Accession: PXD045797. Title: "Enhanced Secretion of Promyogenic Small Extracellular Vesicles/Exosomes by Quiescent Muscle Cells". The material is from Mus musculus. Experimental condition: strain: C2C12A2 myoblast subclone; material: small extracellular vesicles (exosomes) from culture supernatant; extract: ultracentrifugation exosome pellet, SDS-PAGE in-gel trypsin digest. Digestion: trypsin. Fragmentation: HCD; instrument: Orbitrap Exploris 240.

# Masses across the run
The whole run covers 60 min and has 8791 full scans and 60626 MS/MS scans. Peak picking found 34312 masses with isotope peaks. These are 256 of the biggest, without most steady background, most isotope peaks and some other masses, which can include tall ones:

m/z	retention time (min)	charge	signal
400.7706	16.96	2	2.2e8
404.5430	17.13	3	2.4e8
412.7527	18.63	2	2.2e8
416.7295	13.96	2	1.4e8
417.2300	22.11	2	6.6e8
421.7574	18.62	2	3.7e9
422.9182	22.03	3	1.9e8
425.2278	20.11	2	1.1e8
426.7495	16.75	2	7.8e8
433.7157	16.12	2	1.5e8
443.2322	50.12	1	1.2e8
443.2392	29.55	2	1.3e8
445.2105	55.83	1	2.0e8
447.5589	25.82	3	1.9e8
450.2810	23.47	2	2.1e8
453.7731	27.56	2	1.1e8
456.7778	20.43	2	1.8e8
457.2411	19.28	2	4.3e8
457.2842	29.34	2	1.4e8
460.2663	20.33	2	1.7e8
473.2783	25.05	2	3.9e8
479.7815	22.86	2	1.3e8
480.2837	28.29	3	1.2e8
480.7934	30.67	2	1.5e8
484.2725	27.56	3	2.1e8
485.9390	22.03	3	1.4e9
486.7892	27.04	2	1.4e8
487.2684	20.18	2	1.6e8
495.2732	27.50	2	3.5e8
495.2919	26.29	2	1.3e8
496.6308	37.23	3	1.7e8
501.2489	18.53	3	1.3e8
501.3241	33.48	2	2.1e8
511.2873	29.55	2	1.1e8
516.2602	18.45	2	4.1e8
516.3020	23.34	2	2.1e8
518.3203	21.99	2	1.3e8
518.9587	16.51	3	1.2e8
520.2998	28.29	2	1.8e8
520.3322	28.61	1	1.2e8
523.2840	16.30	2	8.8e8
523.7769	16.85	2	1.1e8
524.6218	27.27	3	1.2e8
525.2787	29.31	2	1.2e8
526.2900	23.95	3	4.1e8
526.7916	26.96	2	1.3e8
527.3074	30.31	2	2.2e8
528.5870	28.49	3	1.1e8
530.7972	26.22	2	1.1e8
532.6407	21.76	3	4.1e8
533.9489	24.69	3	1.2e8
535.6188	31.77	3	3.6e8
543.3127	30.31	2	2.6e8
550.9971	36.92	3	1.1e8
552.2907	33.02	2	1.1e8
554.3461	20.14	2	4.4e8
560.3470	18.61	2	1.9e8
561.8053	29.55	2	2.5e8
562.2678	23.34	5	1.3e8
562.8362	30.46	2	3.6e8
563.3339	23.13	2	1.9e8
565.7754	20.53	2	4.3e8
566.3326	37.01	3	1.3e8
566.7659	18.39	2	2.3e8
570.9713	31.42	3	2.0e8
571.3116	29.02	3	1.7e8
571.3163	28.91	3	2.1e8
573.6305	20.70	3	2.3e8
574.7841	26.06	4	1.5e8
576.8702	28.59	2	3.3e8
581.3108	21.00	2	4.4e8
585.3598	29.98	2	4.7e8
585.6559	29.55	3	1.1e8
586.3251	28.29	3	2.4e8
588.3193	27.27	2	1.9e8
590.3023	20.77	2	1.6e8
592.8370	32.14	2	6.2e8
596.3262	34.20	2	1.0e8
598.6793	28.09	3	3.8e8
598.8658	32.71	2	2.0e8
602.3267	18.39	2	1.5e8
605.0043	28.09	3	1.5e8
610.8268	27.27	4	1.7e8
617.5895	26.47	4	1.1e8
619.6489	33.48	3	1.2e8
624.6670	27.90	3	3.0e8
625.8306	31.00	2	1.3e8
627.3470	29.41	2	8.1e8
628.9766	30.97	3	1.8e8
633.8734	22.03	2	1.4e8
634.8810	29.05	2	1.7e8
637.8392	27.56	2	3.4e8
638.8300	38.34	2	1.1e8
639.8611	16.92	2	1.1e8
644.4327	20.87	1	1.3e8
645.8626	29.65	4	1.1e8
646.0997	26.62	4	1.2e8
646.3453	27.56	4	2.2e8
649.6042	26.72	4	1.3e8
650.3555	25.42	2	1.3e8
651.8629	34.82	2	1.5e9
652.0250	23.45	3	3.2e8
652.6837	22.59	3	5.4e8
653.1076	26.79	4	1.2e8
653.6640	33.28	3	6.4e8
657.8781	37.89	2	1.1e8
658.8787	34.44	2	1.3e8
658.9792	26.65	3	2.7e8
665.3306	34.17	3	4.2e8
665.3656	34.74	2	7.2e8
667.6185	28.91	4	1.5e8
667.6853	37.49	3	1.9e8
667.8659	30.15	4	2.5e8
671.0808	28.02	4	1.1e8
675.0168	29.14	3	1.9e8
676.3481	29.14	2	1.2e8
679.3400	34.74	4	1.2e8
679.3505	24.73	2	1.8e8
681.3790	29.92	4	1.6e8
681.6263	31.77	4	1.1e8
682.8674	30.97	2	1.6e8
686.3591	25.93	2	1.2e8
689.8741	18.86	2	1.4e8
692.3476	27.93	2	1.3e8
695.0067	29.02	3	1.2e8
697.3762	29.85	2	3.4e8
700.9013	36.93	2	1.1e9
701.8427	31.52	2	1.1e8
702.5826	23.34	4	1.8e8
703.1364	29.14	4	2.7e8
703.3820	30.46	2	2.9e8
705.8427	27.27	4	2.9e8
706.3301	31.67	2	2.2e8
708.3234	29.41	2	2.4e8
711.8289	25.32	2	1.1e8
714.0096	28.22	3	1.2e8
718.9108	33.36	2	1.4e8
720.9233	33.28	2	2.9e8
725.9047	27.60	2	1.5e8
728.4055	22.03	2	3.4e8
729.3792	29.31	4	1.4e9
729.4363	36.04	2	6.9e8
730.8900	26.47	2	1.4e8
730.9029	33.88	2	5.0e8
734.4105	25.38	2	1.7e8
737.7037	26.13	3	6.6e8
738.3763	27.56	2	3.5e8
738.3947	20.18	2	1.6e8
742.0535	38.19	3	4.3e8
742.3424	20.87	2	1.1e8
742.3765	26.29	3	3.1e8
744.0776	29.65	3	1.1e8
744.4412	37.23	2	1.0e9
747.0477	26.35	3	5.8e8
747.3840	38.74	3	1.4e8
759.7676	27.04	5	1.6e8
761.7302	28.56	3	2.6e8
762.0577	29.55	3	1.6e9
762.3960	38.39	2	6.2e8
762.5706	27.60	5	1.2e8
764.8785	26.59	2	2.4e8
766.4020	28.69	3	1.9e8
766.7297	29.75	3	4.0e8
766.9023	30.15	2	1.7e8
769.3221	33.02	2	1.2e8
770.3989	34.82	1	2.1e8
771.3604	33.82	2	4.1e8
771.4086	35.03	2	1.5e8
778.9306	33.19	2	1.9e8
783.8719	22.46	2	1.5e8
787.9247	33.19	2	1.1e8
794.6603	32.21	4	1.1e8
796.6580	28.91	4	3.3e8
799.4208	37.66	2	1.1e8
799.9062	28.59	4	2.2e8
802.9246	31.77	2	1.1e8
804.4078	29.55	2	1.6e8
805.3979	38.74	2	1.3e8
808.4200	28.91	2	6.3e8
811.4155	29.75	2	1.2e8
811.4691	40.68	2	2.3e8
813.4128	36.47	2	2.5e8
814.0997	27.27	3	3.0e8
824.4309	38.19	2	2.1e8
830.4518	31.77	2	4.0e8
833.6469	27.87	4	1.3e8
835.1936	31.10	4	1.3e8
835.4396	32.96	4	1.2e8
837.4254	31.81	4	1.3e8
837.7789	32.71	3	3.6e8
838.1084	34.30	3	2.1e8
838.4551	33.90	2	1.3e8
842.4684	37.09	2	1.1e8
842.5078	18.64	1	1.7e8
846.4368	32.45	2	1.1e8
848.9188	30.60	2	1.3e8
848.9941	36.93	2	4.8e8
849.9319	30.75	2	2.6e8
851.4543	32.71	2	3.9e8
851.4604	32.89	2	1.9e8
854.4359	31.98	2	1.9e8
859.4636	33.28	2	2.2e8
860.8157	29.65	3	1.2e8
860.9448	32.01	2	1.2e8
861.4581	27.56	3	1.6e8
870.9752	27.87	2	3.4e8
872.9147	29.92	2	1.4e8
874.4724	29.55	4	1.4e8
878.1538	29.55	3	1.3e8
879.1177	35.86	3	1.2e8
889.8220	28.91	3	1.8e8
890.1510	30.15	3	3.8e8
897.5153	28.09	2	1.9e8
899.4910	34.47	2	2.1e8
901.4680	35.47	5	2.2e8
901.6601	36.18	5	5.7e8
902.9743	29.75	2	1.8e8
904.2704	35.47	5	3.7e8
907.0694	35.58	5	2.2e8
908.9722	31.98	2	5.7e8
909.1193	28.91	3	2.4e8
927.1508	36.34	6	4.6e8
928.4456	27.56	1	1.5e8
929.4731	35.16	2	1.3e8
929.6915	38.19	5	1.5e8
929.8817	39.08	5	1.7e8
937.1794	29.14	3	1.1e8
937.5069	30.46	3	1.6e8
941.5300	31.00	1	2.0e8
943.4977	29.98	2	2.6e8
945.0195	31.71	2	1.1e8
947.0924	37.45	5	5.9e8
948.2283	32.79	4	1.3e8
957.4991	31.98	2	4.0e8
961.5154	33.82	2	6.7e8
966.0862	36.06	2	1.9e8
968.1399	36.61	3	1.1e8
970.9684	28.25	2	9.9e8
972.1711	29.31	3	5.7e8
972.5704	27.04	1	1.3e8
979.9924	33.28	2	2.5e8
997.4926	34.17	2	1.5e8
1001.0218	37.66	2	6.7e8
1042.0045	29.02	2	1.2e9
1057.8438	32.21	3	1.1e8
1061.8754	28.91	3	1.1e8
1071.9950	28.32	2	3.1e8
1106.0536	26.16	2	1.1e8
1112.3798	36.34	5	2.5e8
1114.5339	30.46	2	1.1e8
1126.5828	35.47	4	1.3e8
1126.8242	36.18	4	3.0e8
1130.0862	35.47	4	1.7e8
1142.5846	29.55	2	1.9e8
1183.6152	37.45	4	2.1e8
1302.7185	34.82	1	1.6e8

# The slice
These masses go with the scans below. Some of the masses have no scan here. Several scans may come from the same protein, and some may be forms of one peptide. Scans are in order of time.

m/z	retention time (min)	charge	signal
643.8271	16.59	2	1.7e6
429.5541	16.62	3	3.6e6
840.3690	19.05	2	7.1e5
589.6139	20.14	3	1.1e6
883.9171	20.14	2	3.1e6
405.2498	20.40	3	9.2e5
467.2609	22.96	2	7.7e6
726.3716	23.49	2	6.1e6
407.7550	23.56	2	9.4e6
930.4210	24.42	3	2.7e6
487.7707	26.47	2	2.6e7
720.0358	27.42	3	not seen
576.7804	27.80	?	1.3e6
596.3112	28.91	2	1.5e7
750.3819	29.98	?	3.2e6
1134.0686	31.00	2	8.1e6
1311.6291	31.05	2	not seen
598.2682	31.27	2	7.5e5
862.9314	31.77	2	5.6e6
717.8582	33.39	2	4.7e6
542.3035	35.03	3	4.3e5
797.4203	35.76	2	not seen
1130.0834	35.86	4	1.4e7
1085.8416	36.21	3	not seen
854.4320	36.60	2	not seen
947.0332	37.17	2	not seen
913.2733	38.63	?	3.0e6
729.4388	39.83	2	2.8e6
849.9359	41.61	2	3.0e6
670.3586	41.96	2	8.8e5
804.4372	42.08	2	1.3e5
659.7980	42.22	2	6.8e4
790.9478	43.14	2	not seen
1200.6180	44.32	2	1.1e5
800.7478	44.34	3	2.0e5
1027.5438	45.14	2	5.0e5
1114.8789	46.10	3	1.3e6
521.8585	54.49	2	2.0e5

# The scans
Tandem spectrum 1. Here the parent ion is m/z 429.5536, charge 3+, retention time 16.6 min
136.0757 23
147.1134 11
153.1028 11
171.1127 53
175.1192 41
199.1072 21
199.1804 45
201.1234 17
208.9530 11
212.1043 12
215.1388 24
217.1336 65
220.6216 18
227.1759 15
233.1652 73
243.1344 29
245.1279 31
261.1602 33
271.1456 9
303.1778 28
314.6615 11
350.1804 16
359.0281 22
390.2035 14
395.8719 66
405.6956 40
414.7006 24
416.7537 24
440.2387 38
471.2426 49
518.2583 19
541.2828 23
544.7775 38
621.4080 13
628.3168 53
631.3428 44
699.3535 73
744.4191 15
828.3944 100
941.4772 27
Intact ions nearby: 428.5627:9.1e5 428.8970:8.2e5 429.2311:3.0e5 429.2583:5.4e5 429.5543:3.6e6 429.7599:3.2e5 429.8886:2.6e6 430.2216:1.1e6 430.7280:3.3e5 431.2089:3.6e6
Identified fragments: 171.1127 a2, 175.1192 y1, 199.1072 b2, 215.1388 int. LE-CO, 217.1336 int. PF-CO, 220.6216 y3(2+), 233.1652 int. FL-CO, 243.1344 int. LE, 245.1279 int. PF, 261.1602 int. FL, 271.1456 y4(2+), 303.1778 y2, 314.6615 y5(2+), 350.1804 y6(2+), 390.2035 int. FLE, 395.8719 y10(3+), 405.6956 y7-H2O(2+), 414.7006 y7(2+), 440.2387 y3, 471.2426 y8(2+), 541.2828 y4, 544.7775 y9(2+), 628.3168 y5, 699.3535 y6, 828.3944 y7, 941.4772 y8
Candidate: TPFLEASTHQR (99%)
Protein: Plasminogen activator inhibitor 1 (Serpine1, P22777)

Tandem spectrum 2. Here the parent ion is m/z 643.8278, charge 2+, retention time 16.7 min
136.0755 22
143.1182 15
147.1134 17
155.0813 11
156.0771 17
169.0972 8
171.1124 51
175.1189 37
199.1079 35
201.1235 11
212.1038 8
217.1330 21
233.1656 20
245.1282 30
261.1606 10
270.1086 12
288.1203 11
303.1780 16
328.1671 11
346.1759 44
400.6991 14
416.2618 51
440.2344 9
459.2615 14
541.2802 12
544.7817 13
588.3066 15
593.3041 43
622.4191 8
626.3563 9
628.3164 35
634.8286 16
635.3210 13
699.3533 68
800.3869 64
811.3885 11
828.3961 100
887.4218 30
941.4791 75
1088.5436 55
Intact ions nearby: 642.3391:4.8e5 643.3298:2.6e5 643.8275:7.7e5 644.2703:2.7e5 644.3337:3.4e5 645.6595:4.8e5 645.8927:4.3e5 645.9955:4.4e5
Same neutral mass as scan 1, at another charge and at about the same time. Recurring here: scan 1's y2, y3, y4, y5, y6, y7, y8 and y9(2+).
Identified fragments: 171.1124 a2, 175.1189 y1, 199.1079 b2, 217.1330 int. PF-CO, 233.1656 int. FL-CO, 245.1282 int. PF, 261.1606 int. FL, 270.1086 int. EAS-H2O, 288.1203 int. EAS, 303.1780 y2, 328.1671 b3-H2O, 346.1759 b3, 440.2344 y3, 459.2615 b4, 541.2802 y4, 544.7817 y9(2+), 588.3066 b5, 593.3041 y10(2+), 628.3164 y5, 634.8286 precursor-H2O(2+), 635.3210 precursor-NH3(2+), 699.3533 y6, 828.3961 y7, 941.4791 y8, 1088.5436 y9
Candidate: TPFLEASTHQR (99%)
Protein: Plasminogen activator inhibitor 1 (Serpine1, P22777)

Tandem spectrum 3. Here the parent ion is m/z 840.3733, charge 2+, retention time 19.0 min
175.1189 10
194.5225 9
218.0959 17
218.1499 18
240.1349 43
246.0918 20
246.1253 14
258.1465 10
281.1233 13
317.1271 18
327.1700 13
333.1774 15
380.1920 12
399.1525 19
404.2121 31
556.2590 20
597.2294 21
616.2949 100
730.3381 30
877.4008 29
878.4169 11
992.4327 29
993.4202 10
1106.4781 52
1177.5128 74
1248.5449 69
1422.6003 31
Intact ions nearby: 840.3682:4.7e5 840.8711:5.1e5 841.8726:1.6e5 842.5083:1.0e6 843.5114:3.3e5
Identified fragments: 218.0959 int. C(pam)A-CO, 218.1499 y2, 240.1349 b3-H2O, 246.0918 int. C(pam)A, 258.1465 b3, 317.1271 int. C(pam)AA, 333.1774 y3, 399.1525 int. PDAD, 404.2121 y4, 556.2590 b6-H2O, 616.2949 y6, 730.3381 y7, 877.4008 y8, 992.4327 y9, 1106.4781 y10, 1177.5128 y11, 1248.5449 y12, 1422.6003 y13
Candidate: GTVC(pam)AANDFNPDADAK (99%)
Protein: Annexin A6 (Anxa6, P14824)

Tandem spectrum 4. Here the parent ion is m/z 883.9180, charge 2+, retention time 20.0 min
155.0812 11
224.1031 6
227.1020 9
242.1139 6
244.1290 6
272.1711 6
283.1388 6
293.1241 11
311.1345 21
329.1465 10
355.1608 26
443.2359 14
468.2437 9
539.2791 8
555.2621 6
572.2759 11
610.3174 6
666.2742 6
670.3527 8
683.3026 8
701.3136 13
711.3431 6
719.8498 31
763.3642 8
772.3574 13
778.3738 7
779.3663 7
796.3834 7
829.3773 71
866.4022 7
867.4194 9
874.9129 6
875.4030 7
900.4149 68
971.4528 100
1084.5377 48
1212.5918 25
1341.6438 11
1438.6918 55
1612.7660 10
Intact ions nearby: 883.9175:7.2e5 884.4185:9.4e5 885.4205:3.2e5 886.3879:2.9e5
Identified fragments: 155.0812 b2, 224.1031 b3-H2O, 227.1020 int. PE, 242.1139 b3, 272.1711 y2, 311.1345 b4-H2O, 329.1465 b4, 355.1608 int. PEQ, 443.2359 y5, 468.2437 int. PEQL, 539.2791 int. PEQLA, 572.2759 y6, 610.3174 int. PEQLAA, 666.2742 b7-NH3, 683.3026 b7, 701.3136 y7, 719.8498 y15(2+), 763.3642 y16(2+), 772.3574 y8, 778.3738 b8-H2O, 796.3834 b8, 829.3773 y9, 867.4194 b9, 874.9129 precursor-H2O(2+), 875.4030 precursor-NH3(2+), 900.4149 y10, 971.4528 y11, 1084.5377 y12, 1212.5918 y13, 1341.6438 y14, 1438.6918 y15, 1612.7660 y17
Candidate: GPSSPEQLAAGAEEGGGPR (99%)
Protein: Transcriptional regulator protein Pur-beta (Purb, O35295)

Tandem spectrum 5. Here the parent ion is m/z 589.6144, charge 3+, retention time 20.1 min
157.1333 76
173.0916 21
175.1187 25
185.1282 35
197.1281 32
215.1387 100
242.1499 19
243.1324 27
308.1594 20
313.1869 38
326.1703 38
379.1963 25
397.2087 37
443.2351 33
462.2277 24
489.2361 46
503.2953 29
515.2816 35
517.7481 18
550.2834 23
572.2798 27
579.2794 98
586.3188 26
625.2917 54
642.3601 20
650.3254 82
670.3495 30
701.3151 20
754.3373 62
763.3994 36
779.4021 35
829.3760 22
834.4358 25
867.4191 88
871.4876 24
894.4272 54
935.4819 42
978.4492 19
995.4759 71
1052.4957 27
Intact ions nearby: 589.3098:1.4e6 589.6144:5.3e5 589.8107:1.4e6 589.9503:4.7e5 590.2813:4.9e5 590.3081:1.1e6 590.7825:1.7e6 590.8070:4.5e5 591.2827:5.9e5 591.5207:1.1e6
Same neutral mass as scan 4, at another charge and at about the same time. Recurring here: scan 4's b9, y5, y6, y7 and y9.
Identified fragments: 175.1187 y1, 313.1869 int. QLA, 443.2351 y5, 572.2798 y6, 701.3151 y7, 829.3760 y9, 867.4191 b9, 978.4492 b11-NH3, 995.4759 b11
Candidate: GPSSPEQLAAGAEEGGGPR (90%)
Protein: Transcriptional regulator protein Pur-beta (Purb, O35295)

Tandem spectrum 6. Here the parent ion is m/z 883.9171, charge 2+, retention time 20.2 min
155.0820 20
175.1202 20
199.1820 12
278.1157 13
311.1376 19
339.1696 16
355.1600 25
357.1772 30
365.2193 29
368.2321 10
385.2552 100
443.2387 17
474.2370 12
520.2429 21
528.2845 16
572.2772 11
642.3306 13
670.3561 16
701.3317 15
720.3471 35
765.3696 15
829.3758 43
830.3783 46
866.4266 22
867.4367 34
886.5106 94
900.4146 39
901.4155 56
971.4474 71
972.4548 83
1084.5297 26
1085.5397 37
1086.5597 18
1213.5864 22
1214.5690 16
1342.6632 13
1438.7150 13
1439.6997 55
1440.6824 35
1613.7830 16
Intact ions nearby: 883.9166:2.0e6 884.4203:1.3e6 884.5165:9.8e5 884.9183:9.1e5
The same neutral mass as scan 5, at another charge and at about the same time. Shared peaks include scan 5's b9, y1, y5, y6, y7 and y9.
Identified fragments: 155.0820 b2, 175.1202 y1, 311.1376 b4-H2O, 355.1600 int. PEQ, 443.2387 y5, 572.2772 y6, 701.3317 y7, 829.3758 y9, 830.3783 y9+i, 867.4367 b9, 900.4146 y10, 971.4474 y11, 972.4548 y11+i, 1084.5297 y12, 1438.7150 y15
Candidate: GPSSPEQLAAGAEEGGGPR (98%)
Protein: Transcriptional regulator protein Pur-beta (Purb, O35295)

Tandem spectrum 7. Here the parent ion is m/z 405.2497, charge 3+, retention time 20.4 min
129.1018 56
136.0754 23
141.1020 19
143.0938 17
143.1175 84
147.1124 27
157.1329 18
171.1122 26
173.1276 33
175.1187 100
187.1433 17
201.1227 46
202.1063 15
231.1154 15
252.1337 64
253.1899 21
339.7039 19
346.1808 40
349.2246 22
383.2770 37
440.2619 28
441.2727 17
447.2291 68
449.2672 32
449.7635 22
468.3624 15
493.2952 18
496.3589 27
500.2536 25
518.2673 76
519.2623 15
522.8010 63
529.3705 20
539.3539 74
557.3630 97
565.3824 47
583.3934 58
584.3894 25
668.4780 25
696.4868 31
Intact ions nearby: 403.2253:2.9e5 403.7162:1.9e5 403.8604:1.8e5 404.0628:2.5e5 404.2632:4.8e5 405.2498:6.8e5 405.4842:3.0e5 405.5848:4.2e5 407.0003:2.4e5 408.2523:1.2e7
Identified fragments: 175.1187 y1, 346.1808 y3, 383.2770 b3, 447.2291 y4, 468.3624 a4, 496.3589 b4, 500.2536 y5-H2O, 518.2673 y5, 565.3824 b5-H2O, 583.3934 b5, 668.4780 a6, 696.4868 b6
Candidate: RILISLATGNR (99%)
Protein: Annexin A6 (Anxa6, P14824)

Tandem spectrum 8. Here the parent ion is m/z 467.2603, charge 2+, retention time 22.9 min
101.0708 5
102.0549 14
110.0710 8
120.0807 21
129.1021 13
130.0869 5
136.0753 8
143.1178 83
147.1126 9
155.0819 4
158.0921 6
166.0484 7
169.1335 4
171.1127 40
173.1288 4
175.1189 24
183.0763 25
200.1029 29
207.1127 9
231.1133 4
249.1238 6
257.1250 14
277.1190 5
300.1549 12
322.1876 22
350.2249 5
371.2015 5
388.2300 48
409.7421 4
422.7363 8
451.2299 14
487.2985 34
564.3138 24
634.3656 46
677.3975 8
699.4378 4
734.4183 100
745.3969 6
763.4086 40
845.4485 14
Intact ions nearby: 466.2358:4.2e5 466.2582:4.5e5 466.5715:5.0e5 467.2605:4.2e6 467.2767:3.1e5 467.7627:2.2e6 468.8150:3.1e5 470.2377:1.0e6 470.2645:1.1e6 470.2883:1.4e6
Identified fragments: 101.0708 immonium Q, 102.0549 immonium E, 120.0807 immonium F, 143.1178 int. GL-CO, 158.0921 y1-NH3, 171.1127 int. GL, 175.1189 y1, 183.0763 b2-NH3, 200.1029 b2, 249.1238 int. EF-CO, 257.1250 b3, 277.1190 int. EF, 322.1876 y2, 422.7363 y7-H2O(2+), 451.2299 y3, 564.3138 y4, 677.3975 y5, 734.4183 y6, 845.4485 y7-NH3
Candidate: AQGLIEFR (99%)
Protein: Transcriptional regulator protein Pur-beta (Purb, O35295) (or a close relative)

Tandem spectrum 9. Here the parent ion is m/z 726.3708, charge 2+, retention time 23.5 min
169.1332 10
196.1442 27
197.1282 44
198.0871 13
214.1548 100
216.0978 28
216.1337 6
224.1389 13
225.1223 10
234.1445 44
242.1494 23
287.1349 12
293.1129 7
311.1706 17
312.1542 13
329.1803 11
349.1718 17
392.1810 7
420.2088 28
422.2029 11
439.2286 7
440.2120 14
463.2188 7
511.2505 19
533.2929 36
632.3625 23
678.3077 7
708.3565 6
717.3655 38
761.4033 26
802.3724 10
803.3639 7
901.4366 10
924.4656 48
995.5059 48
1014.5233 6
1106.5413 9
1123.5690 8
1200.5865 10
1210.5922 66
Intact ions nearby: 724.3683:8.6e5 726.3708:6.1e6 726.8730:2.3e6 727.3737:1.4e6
Identified fragments: 198.0871 int. SQ-H2O, 214.1548 a2, 216.0978 int. SQ, 216.1337 y2-H2O, 224.1389 b2-H2O, 225.1223 b2-NH3, 234.1445 y2, 242.1494 b2, 287.1349 int. SQA, 293.1129 int. YE, 311.1706 b3-H2O, 312.1542 b3-NH3, 329.1803 b3, 349.1718 y3, 392.1810 int. YEV, 420.2088 y4, 439.2286 b4-H2O, 440.2120 b4-NH3, 463.2188 int. AYEV, 511.2505 b5-NH3, 533.2929 y5, 632.3625 y6, 717.3655 precursor-H2O(2+), 761.4033 y7, 802.3724 b7-H2O, 803.3639 b7-NH3, 901.4366 b8-H2O, 924.4656 y8, 995.5059 y9, 1014.5233 b9-H2O, 1106.5413 y10-NH3, 1123.5690 y10, 1200.5865 b11-H2O, 1210.5922 y11
Candidate: QISQAYEVLADSK (99%)
Protein: DnaJ homolog subfamily A member 1 (Dnaja1, P63037)

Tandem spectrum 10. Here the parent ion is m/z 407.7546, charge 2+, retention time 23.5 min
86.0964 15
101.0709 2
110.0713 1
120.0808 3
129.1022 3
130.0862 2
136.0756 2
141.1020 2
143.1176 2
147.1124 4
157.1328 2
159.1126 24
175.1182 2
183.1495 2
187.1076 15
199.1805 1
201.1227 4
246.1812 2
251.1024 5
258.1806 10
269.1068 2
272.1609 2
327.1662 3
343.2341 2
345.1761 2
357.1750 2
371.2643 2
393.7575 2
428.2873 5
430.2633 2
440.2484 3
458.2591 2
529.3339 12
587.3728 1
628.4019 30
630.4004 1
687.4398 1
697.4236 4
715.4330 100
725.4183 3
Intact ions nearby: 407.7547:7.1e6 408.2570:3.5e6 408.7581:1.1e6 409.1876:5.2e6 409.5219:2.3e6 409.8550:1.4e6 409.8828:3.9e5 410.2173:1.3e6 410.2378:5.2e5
Identified fragments: 86.0964 immonium L/I, 129.1022 a2, 130.0862 y1-NH3, 147.1124 y1, 246.1812 y2, 587.3728 y5, 697.4236 y7-H2O, 715.4330 y7
Candidate: VGAIVEVK (35%) / VQEVLVK (25%) / something unlisted (40%)

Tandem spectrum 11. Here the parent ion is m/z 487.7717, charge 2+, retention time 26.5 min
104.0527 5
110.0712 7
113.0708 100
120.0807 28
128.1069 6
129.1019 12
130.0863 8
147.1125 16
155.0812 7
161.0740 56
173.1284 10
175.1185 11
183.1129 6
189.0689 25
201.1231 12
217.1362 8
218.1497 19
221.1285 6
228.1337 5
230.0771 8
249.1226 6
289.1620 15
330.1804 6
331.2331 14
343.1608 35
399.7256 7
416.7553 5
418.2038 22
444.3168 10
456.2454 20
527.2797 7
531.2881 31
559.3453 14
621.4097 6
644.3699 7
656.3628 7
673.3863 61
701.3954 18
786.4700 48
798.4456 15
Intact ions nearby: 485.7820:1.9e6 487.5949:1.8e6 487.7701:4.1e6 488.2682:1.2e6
Identified fragments: 104.0527 immonium M, 129.1019 y1-H2O, 130.0863 y1-NH3, 147.1125 y1, 161.0740 a2, 189.0689 b2, 201.1231 y2-NH3, 218.1497 y2, 228.1337 int. IN, 230.0771 int. ND, 331.2331 y3, 343.1608 int. IND, 444.3168 y4, 456.2454 int. INDL, 559.3453 y5, 656.3628 y6-NH3, 673.3863 y6, 786.4700 y7
Candidate: GMINDLLAK (99%)
Protein: Plasminogen activator inhibitor 1 (Serpine1, P22777)

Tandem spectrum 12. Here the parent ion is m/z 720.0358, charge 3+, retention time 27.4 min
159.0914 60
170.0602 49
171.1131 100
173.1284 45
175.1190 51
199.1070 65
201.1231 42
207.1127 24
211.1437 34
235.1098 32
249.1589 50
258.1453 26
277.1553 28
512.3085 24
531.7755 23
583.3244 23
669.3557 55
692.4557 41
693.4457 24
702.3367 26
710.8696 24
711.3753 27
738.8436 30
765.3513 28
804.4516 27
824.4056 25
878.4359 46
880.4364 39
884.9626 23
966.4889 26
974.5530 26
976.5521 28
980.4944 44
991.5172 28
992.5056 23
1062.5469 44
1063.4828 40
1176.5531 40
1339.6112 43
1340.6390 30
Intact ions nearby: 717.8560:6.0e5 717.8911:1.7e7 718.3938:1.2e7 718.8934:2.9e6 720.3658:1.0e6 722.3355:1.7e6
Identified fragments: 159.0914 immonium W, 171.1131 a2, 199.1070 b2, 258.1453 y2-H2O, 512.3085 b5, 711.3753 b13-H2O(2+), 738.8436 y11(2+), 880.4364 y14(2+), 980.4944 y16(2+), 1176.5531 y9, 1339.6112 y10
Candidate: TPTVIAVHYLDQTEQWEK (90%)

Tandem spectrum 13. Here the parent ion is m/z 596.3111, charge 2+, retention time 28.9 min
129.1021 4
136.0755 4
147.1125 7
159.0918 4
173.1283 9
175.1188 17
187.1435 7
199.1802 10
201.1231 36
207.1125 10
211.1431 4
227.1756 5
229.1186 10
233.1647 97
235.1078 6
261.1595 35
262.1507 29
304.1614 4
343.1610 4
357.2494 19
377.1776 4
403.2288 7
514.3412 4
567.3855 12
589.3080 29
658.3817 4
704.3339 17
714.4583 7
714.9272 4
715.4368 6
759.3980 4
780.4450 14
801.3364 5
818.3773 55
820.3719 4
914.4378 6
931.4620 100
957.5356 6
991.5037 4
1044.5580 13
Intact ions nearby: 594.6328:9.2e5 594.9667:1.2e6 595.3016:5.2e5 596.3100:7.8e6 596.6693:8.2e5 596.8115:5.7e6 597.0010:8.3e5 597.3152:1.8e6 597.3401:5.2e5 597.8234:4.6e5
Identified fragments: 159.0918 immonium W, 175.1188 y1, 199.1802 int. II-CO, 201.1231 int. VE-CO, 227.1756 int. II, 229.1186 int. VE, 233.1647 a2, 261.1595 b2, 304.1614 y2, 343.1610 int. IND, 403.2288 y3, 589.3080 y4, 704.3339 y5, 818.3773 y6, 914.4378 y7-NH3, 931.4620 y7
Candidate: FIINDWVER (99%)
Protein: Plasminogen activator inhibitor 1 (Serpine1, P22777)

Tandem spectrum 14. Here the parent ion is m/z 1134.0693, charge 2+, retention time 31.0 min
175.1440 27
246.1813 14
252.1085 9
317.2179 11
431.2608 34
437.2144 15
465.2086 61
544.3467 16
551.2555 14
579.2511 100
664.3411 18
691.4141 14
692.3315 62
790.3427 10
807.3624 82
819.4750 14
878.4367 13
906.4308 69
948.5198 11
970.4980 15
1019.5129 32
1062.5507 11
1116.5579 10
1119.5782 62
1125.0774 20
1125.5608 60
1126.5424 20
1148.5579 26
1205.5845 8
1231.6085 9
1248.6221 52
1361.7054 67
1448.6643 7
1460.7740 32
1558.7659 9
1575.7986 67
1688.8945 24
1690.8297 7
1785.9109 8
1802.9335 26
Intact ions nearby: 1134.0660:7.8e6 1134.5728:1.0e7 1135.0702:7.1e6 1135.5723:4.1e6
Identified fragments: 317.2179 y3, 790.3427 b7-NH3, 807.3624 b7, 819.4750 y7, 906.4308 b8, 1125.0774 precursor-H2O(2+), 1125.5608 precursor-NH3(2+), 1361.7054 y12, 1448.6643 b13, 1460.7740 y13
Candidate: (fo)-NKDGHINVQELGDVM(ox)KQLGK (30%) / something unlisted (70%)
Protein: Calm5 protein (Calm5, B9EI00), if the peptide is right

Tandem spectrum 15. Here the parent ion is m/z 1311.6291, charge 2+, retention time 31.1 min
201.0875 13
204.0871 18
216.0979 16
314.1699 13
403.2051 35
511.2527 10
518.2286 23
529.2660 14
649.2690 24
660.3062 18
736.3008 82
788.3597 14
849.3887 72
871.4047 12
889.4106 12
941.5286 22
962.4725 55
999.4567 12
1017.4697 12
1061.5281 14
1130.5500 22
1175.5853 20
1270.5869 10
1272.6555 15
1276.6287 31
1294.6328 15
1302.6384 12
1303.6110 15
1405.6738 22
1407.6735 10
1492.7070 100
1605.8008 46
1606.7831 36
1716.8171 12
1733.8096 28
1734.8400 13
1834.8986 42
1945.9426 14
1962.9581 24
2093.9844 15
Identified fragments: 201.0875 b2, 216.0979 int. SQ, 314.1699 b3, 403.2051 y3, 511.2527 b5-H2O, 518.2286 y4, 529.2660 b5, 649.2690 y5, 660.3062 b6, 736.3008 y6, 788.3597 b7, 849.3887 y7, 871.4047 b8-H2O, 889.4106 b8, 962.4725 y8, 999.4567 b9-H2O, 1017.4697 b9, 1061.5281 y9, 1130.5500 b10, 1175.5853 y10, 1276.6287 y11, 1302.6384 precursor-H2O(2+), 1405.6738 y12, 1492.7070 y13, 1605.8008 y14, 1716.8171 y15-NH3, 1834.8986 y16, 1945.9426 y17-NH3, 1962.9581 y17, 2093.9844 y18
Candidate: AELSQMQTQISETNVILSMDNNR (99%)
Protein: Keratin, type II cytoskeletal 1 (KRT1, P04264, Homo sapiens) (or a close relative), a common contaminant

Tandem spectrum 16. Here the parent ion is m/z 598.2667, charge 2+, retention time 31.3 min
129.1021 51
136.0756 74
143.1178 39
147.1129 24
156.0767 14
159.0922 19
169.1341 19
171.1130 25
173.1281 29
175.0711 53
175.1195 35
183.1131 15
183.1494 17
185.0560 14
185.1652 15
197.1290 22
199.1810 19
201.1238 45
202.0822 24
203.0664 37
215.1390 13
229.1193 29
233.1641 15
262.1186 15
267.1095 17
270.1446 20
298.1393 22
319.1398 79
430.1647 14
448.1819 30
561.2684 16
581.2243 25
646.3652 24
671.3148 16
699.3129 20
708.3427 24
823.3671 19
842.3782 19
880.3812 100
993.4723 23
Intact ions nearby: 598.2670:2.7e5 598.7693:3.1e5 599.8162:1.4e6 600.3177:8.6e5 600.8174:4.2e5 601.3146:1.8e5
Identified fragments: 136.0756 immonium Y, 143.1178 int. LG-CO, 171.1130 int. LG, 173.1281 int. SL-CO, 175.0711 a2, 183.1131 int. SL-H2O, 185.0560 b2-H2O, 201.1238 int. SL, 203.0664 b2, 267.1095 int. EH, 298.1393 b3-H2O, 319.1398 y2, 430.1647 y3-H2O, 448.1819 y3, 561.2684 y4, 708.3427 y5, 823.3671 y6, 880.3812 y7, 993.4723 y8
Candidate: DSLGDFIEHY (99%)
Protein: Transcriptional regulator protein Pur-beta (Purb, O35295)

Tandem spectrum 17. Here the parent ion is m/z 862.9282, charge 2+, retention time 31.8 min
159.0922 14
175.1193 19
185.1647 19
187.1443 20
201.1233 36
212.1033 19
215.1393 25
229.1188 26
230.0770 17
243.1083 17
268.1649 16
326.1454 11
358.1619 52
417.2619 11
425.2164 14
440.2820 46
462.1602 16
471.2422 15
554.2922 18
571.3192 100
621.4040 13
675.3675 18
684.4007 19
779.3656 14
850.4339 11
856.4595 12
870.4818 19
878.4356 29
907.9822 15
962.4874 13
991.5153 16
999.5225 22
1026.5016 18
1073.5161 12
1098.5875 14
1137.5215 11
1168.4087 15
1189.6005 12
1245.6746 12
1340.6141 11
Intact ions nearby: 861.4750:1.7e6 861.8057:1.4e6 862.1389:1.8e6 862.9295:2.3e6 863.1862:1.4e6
Identified fragments: 201.1233 a2, 229.1188 b2, 358.1619 b3, 471.2422 b4, 675.3675 y5, 962.4874 y8-CH4SO, 1026.5016 y8, 1137.5215 y9-NH3
Candidate: DLELVQGFM(ox)PHFFK via the M+1 peak (70%) / something unlisted (30%)
Protein: Plasminogen activator inhibitor 1 (Serpine1, P22777), if the peptide is right

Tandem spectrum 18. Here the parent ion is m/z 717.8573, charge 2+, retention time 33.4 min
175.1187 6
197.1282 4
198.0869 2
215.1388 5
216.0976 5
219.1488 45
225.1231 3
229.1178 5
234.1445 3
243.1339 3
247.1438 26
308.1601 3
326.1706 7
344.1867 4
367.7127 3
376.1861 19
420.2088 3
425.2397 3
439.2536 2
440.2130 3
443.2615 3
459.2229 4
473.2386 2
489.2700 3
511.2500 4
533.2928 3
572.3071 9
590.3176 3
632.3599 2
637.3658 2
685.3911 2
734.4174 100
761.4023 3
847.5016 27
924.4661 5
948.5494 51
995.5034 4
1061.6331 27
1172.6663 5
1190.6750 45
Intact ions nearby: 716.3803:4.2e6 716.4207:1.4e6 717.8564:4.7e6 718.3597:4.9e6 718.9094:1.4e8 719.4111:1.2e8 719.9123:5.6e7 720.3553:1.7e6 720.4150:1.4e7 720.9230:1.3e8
Compared with scan 9, the neutral mass is about 17.03 Da lighter. Recurring here: scan 9's y2, y4, y5, y6, y7, y8 and y9. Moved by the same mass: scan 9's b2 to 225.1231.
Identified fragments: 197.1282 a2, 225.1231 b2, 234.1445 y2, 420.2088 y4, 440.2130 b4, 511.2500 b5, 533.2928 y5, 632.3599 y6, 761.4023 y7, 924.4661 y8, 995.5034 y9
Candidate: (pyro)-QISQAYEVLADSK (90%)
Protein: DnaJ homolog subfamily A member 1 (Dnaja1, P63037)

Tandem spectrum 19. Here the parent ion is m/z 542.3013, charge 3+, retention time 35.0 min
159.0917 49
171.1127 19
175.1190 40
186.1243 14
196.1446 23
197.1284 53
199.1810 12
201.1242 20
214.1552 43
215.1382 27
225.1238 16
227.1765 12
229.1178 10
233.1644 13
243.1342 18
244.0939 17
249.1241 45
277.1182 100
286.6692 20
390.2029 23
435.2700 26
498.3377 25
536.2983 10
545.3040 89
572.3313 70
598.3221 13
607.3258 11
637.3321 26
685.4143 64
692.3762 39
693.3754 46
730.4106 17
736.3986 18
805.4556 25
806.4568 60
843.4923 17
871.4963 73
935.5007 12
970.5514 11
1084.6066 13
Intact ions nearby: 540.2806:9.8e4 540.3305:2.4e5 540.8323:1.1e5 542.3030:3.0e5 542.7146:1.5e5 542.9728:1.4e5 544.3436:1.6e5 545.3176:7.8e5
Identified fragments: 159.0917 immonium W, 171.1127 int. IG, 175.1190 y1, 214.1552 a2, 215.1382 int. LE-CO, 225.1238 b2-NH3, 243.1342 int. LE, 244.0939 int. EN, 286.6692 y4(2+), 435.2700 y3, 536.2983 precursor-H2O(3+), 572.3313 y4, 598.3221 y9-H2O(2+), 607.3258 y9(2+), 637.3321 b6-H2O, 685.4143 y5, 692.3762 y11(2+), 736.3986 b7-H2O, 871.4963 y6, 970.5514 y7, 1084.6066 y8
Candidate: QIGLENVWLHFIR (99%)
Protein: Procollagen-lysine,2-oxoglutarate 5-dioxygenase 2 (Plod2, Q9R0B9)

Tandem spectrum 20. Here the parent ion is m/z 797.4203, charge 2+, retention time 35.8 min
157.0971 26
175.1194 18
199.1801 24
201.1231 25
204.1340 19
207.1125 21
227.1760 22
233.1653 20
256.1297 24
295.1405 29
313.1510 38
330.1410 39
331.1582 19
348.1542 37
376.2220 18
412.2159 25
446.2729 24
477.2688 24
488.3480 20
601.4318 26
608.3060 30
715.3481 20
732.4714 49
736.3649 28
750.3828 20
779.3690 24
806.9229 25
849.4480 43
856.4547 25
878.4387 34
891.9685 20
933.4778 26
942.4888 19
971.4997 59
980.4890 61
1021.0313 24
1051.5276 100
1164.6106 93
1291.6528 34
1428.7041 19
Identified fragments: 157.0971 b2, 204.1340 y2, 313.1510 b4-H2O, 331.1582 b4, 376.2220 y4, 412.2159 b5-H2O, 477.2688 y5, 608.3060 y6, 736.3649 y7, 849.4480 y8, 980.4890 y9, 1051.5276 y10, 1164.6106 y11
Candidate: GVSSVLAMLQMTTAGK (99%)
Protein: Plasminogen activator inhibitor 1 (Serpine1, P22777)

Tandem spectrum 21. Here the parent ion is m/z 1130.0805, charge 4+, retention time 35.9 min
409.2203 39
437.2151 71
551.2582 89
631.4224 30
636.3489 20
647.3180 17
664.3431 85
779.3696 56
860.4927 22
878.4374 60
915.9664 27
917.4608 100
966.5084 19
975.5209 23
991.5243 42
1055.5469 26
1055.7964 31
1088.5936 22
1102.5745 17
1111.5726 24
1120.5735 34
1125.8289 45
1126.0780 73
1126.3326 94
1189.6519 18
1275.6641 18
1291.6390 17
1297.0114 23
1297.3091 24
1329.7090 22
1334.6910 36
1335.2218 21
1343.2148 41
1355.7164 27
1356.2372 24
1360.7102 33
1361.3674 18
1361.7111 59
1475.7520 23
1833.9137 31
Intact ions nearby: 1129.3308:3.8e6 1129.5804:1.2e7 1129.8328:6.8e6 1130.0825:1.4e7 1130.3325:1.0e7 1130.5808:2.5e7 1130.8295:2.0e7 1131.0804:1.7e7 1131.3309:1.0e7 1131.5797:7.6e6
Identified fragments: none made
Candidate: no confident match

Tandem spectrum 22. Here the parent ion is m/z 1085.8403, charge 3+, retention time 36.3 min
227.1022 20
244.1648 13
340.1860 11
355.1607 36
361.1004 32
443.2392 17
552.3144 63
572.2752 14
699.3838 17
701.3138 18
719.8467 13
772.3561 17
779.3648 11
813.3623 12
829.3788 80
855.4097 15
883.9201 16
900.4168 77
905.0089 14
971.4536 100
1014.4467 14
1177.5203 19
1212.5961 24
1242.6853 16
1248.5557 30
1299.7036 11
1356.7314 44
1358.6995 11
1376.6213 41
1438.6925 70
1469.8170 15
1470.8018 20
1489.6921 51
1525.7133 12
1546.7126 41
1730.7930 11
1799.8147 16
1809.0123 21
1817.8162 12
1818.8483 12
Against scan 4, the neutral mass is about 1488.68 Da heavier. Recurring here: that scan's y7, y8, y9, y10, y11, y13, y15 and y15(2+). Shifted by that mass: scan 4's b3 to 1730.7930 (b16 here), b4 to 1817.8162 (b17 here).
Identified fragments: 227.1022 int. PE, 355.1607 b4-H2O, 443.2392 y5, 572.2752 y6, 701.3138 y7, 719.8467 y15(2+), 772.3561 y8, 829.3788 y9, 855.4097 y18(2+), 883.9201 y19(2+), 900.4168 y10, 971.4536 y11, 1014.4467 b9, 1177.5203 b10, 1212.5961 y13, 1248.5557 b11, 1376.6213 b12, 1438.6925 y15, 1489.6921 b13, 1525.7133 y16, 1546.7126 b14, 1730.7930 b16, 1799.8147 b17-H2O, 1817.8162 b17
Candidate: DSLGDFIEHYAQLGPSSPEQLAAGAEEGGGPR (99%)
Protein: Transcriptional regulator protein Pur-beta (Purb, O35295)

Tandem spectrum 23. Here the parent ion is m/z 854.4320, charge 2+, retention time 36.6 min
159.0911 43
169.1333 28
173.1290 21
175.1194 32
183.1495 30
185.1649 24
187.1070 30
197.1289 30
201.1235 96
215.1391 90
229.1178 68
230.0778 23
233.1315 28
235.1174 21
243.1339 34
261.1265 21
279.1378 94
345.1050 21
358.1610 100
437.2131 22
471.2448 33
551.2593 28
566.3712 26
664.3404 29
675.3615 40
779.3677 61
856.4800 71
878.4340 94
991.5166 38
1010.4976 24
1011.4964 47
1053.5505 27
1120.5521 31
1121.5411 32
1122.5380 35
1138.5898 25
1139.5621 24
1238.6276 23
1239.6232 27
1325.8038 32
Identified fragments: 201.1235 a2, 229.1178 b2, 358.1610 b3, 471.2448 b4, 675.3615 y5, 1010.4976 y8
Candidate: DLELVQGFMPHFFK (90%)
Protein: Plasminogen activator inhibitor 1 (Serpine1, P22777)

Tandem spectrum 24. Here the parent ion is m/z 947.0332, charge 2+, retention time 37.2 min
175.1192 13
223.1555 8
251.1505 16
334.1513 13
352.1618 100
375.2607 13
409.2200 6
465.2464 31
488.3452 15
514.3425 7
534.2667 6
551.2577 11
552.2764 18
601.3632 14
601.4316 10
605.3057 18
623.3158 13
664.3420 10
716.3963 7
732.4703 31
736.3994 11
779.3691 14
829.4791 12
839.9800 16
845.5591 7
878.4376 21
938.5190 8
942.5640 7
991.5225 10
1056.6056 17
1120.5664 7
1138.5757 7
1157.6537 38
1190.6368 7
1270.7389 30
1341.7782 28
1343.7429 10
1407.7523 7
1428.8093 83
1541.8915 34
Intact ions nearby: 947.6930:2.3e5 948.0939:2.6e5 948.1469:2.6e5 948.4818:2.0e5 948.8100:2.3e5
Identified fragments: 175.1192 y1, 223.1555 int. HL-CO, 251.1505 int. HL, 334.1513 b3-H2O, 352.1618 b3, 409.2200 int. HLSA, 465.2464 b4, 534.2667 b5-H2O, 552.2764 b5, 601.3632 y5, 605.3057 b6-H2O, 623.3158 b6, 716.3963 y6, 736.3994 b7, 829.4791 y7, 839.9800 y15(2+), 938.5190 precursor-NH3(2+), 942.5640 y8, 1056.6056 y9, 1157.6537 y10, 1270.7389 y11, 1341.7782 y12, 1428.8093 y13, 1541.8915 y14
Candidate: DVHLSALTNILDAELIR (90%)
Protein: Plasminogen activator inhibitor 1 (Serpine1, P22777)

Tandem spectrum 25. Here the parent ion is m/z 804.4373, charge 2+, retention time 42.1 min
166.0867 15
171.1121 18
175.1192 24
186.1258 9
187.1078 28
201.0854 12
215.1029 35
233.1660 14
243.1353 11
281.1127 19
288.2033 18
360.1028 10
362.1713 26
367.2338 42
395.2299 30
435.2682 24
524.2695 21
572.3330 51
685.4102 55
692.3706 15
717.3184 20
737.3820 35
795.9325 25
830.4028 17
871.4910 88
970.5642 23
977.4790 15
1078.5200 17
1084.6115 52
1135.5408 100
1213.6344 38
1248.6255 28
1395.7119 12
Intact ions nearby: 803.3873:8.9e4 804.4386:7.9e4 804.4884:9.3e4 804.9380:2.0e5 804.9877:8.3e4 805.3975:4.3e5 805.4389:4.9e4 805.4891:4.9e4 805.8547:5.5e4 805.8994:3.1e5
Compared with scan 19, this peptide measures about 17.02 Da lighter. The peaks in common include that scan's y1, y3, y4, y5, y6, y7, y8 and y11(2+).
Identified fragments: 171.1121 int. IG, 175.1192 y1, 243.1353 int. LE, 288.2033 y2, 367.2338 a4, 395.2299 b4, 435.2682 y3, 524.2695 b5, 572.3330 y4, 685.4102 y5, 692.3706 y11(2+), 737.3820 b7, 795.9325 precursor-NH3(2+), 871.4910 y6, 970.5642 y7, 1084.6115 y8, 1213.6344 y9
Candidate: (pyro)-QIGLENVWLHFIR (99%)
Protein: Procollagen-lysine,2-oxoglutarate 5-dioxygenase 2 (Plod2, Q9R0B9)
Looks chimeric with: DVFLGTFLYEYSR (2+), giving 215.1029 b2, 362.1713 b3, 717.3184 y5, 830.4028 y6, 1078.5200 y8, 1135.5408 y9, 1248.6255 y10

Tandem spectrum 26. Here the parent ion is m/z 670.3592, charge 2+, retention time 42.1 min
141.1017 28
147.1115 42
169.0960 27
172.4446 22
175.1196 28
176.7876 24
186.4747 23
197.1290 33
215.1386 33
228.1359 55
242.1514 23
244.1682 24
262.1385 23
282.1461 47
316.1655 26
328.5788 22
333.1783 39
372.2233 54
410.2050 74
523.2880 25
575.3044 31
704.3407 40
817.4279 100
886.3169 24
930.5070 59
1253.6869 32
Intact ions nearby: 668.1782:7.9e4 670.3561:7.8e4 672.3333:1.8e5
Identified fragments: 147.1115 y1, 228.1359 int. VQ, 242.1514 int. QI, 262.1385 y2, 282.1461 b3, 333.1783 y3, 410.2050 b4, 523.2880 b5, 575.3044 y5, 704.3407 y6, 817.4279 y7, 930.5070 y8
Candidate: (pyro)-QAVQILEELADK (99%)
Protein: Endophilin-A2 (Sh3gl1, Q62419)

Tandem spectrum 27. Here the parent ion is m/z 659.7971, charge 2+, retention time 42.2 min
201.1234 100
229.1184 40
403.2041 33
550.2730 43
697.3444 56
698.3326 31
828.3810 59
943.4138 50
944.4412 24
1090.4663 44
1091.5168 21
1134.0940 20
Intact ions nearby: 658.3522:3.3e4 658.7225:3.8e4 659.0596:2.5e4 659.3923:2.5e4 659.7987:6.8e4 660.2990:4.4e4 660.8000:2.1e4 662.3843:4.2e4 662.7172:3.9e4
Identified fragments: 201.1234 a2, 229.1184 b2, 403.2041 y5, 550.2730 y6, 697.3444 y7, 828.3810 y8, 943.4138 y9, 1090.4663 y10
Candidate: DIFDMFFGGGGR (99%)
Protein: DnaJ homolog subfamily A member 1 (Dnaja1, P63037) (or a close relative)

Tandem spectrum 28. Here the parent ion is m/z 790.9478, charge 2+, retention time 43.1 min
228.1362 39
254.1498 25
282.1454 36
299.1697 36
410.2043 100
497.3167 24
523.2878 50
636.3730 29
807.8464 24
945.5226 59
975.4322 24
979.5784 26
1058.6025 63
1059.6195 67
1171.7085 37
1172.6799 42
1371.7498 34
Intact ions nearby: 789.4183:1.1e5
Against scan 26, the neutral mass is about 241.18 Da heavier. Shared peaks include that scan's b3, b4 and b5. Moved by the same mass: scan 26's y6 to 945.5226 (y8 here), y7 to 1058.6025 (y9 here).
Identified fragments: 228.1362 int. VQ, 254.1498 a3, 282.1454 b3, 299.1697 int. AVQ, 410.2043 b4, 523.2878 b5, 636.3730 b6, 945.5226 y8, 1058.6025 y9
Candidate: (pyro)-QAVQILEELADKLK (90%)
Protein: Endophilin-A2 (Sh3gl1, Q62419)

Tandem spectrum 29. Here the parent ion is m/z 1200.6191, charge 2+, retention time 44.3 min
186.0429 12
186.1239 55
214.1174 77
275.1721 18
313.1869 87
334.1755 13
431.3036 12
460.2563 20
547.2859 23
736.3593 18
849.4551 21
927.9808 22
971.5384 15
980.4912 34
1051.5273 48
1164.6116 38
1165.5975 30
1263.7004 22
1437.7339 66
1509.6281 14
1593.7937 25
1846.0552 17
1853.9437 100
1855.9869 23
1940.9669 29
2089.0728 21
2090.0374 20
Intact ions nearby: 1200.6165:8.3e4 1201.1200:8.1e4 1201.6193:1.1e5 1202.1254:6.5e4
Against scan 20, this peptide measures about 806.40 Da heavier. Shared peaks include scan 20's y7, y8, y9, y10 and y11.
Identified fragments: 186.1239 a2, 214.1174 b2, 275.1721 y3, 313.1869 b3, 334.1755 int. VFS, 460.2563 b4, 547.2859 b5, 736.3593 y7, 849.4551 y8, 980.4912 y9, 1051.5273 y10, 1164.6116 y11, 1263.7004 y12, 1437.7339 y14, 1853.9437 y18, 1940.9669 y19
Candidate: NVVFSPYGVSSVLAMLQMTTAGK (99%)
Protein: Plasminogen activator inhibitor 1 (Serpine1, P22777)

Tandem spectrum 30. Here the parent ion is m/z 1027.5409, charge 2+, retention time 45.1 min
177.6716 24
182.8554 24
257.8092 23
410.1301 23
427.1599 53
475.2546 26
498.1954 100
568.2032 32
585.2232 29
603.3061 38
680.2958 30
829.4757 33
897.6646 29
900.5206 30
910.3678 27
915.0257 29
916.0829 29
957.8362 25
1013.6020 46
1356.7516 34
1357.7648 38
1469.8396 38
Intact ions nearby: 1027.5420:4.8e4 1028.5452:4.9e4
Identified fragments: 410.1301 b4-NH3, 427.1599 b4, 475.2546 y5, 498.1954 b5, 568.2032 b6-NH3, 585.2232 b6, 603.3061 y6, 680.2958 b7-H2O, 829.4757 y8, 900.5206 y9, 1013.6020 y10, 1356.7516 y13, 1357.7648 y13+i, 1469.8396 y14
Candidate: (pyro)-QSNNASLETLLALLQAEGAK (90%)
Protein: Vacuolar protein sorting-associated protein 37B (Vps37b, Q8R0J7)

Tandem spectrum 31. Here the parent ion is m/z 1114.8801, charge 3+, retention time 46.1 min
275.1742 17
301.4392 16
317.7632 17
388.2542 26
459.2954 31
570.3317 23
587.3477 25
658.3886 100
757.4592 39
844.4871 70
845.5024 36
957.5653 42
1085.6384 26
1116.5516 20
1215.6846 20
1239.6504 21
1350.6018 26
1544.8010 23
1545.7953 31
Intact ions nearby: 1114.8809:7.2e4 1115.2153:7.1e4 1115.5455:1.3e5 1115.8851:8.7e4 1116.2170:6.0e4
Identified fragments: 275.1742 y2, 388.2542 y3, 459.2954 y4, 570.3317 y5-NH3, 587.3477 y5, 658.3886 y6, 757.4592 y7, 844.4871 y8, 957.5653 y9, 1085.6384 y10, 1350.6018 b13, 1544.8010 y14, 1545.7953 y14+i
Candidate: LGMPDMFSATLADFTSLSDQEQLSVAQALQK (90%)
Protein: Plasminogen activator inhibitor 1 (Serpine1, P22777)

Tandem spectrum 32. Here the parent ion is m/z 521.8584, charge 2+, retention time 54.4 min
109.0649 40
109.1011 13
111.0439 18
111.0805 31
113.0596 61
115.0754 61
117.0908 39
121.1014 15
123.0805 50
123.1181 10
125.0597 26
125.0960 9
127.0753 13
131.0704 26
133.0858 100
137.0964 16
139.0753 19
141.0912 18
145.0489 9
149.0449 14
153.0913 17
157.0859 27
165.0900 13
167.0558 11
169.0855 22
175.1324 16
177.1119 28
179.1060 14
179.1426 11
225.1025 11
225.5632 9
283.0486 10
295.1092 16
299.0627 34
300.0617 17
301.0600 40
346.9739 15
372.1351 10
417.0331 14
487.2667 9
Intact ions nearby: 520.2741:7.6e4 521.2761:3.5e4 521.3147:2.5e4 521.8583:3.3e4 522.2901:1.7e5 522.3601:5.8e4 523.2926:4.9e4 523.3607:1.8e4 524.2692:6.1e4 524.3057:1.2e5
Identified fragments: none made
Candidate: no reliable match

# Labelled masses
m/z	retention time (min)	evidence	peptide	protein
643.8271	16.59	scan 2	TPFLEASTHQR	Serpine1
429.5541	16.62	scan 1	TPFLEASTHQR	Serpine1
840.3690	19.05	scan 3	GTVC(pam)AANDFNPDADAK	Anxa6
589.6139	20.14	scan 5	GPSSPEQLAAGAEEGGGPR	Purb
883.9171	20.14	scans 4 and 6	GPSSPEQLAAGAEEGGGPR	Purb
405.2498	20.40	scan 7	RILISLATGNR	Anxa6
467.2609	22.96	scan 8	AQGLIEFR	Purb (or a close relative)
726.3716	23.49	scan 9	QISQAYEVLADSK	Dnaja1
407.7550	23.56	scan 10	VGAIVEVK (only a guess)	-
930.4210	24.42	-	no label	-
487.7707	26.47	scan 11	GMINDLLAK	Serpine1
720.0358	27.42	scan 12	TPTVIAVHYLDQTEQWEK	-
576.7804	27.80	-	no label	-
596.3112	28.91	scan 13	FIINDWVER	Serpine1
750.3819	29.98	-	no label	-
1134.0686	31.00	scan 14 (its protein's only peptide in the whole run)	(fo)-NKDGHINVQELGDVM(ox)KQLGK (only a guess)	Calm5, if the peptide is right (rests on one peptide)
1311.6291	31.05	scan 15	AELSQMQTQISETNVILSMDNNR	KRT1 of Homo sapiens (or a close relative), a contaminant
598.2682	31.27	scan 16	DSLGDFIEHY	Purb
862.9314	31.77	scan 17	DLELVQGFM(ox)PHFFK via the M+1 peak (uncertain)	Serpine1, if the peptide is right
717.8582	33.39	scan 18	(pyro)-QISQAYEVLADSK	Dnaja1
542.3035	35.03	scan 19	QIGLENVWLHFIR	Plod2
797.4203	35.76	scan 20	GVSSVLAMLQMTTAGK	Serpine1
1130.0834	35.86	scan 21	no label	-
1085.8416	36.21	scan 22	DSLGDFIEHYAQLGPSSPEQLAAGAEEGGGPR	Purb
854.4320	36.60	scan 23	DLELVQGFMPHFFK	Serpine1
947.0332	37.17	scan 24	DVHLSALTNILDAELIR	Serpine1
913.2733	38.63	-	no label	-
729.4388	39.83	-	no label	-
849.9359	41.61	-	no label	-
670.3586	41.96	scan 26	(pyro)-QAVQILEELADK	Sh3gl1
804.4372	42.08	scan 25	(pyro)-QIGLENVWLHFIR	Plod2
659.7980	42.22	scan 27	DIFDMFFGGGGR	Dnaja1 (or a close relative)
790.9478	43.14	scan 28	(pyro)-QAVQILEELADKLK	Sh3gl1
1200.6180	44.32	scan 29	NVVFSPYGVSSVLAMLQMTTAGK	Serpine1
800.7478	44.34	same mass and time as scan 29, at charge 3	NVVFSPYGVSSVLAMLQMTTAGK	Serpine1
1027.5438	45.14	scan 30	(pyro)-QSNNASLETLLALLQAEGAK	Vps37b
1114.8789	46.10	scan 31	LGMPDMFSATLADFTSLSDQEQLSVAQALQK	Serpine1
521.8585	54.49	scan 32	no label	-

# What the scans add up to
- Scans 1, 2, 11, 13, 20, 23, 24, 29 and 31: 8 peptides of Plasminogen activator inhibitor 1 (Serpine1, P22777). These scans cover residues 54-76, 125-138, 157-165, 169-177, 200-210, 267-283 and 316-346 of its 402 residues. Scan 17 may belong here too.
- Scans 3 and 7: 2 peptides of Annexin A6 (Anxa6, P14824). These scans cover residues 355-370 and 499-509 of its 673 residues.
- Scans 4, 5, 6, 8, 16 and 22: 4 peptides of Transcriptional regulator protein Pur-beta (Purb, O35295). These scans cover residues 97-128 and 188-195 of its 324 residues. 1 of the peptides could also come from a close relative.
- Scans 9, 18 and 27: 2 peptides of DnaJ homolog subfamily A member 1 (Dnaja1, P63037). These scans cover residues 47-59 and 86-97 of its 397 residues. 1 of the peptides could also come from a close relative.
- Scans 26 and 28: 2 peptides of Endophilin-A2 (Sh3gl1, Q62419). These scans cover residues 228-241 of its 368 residues.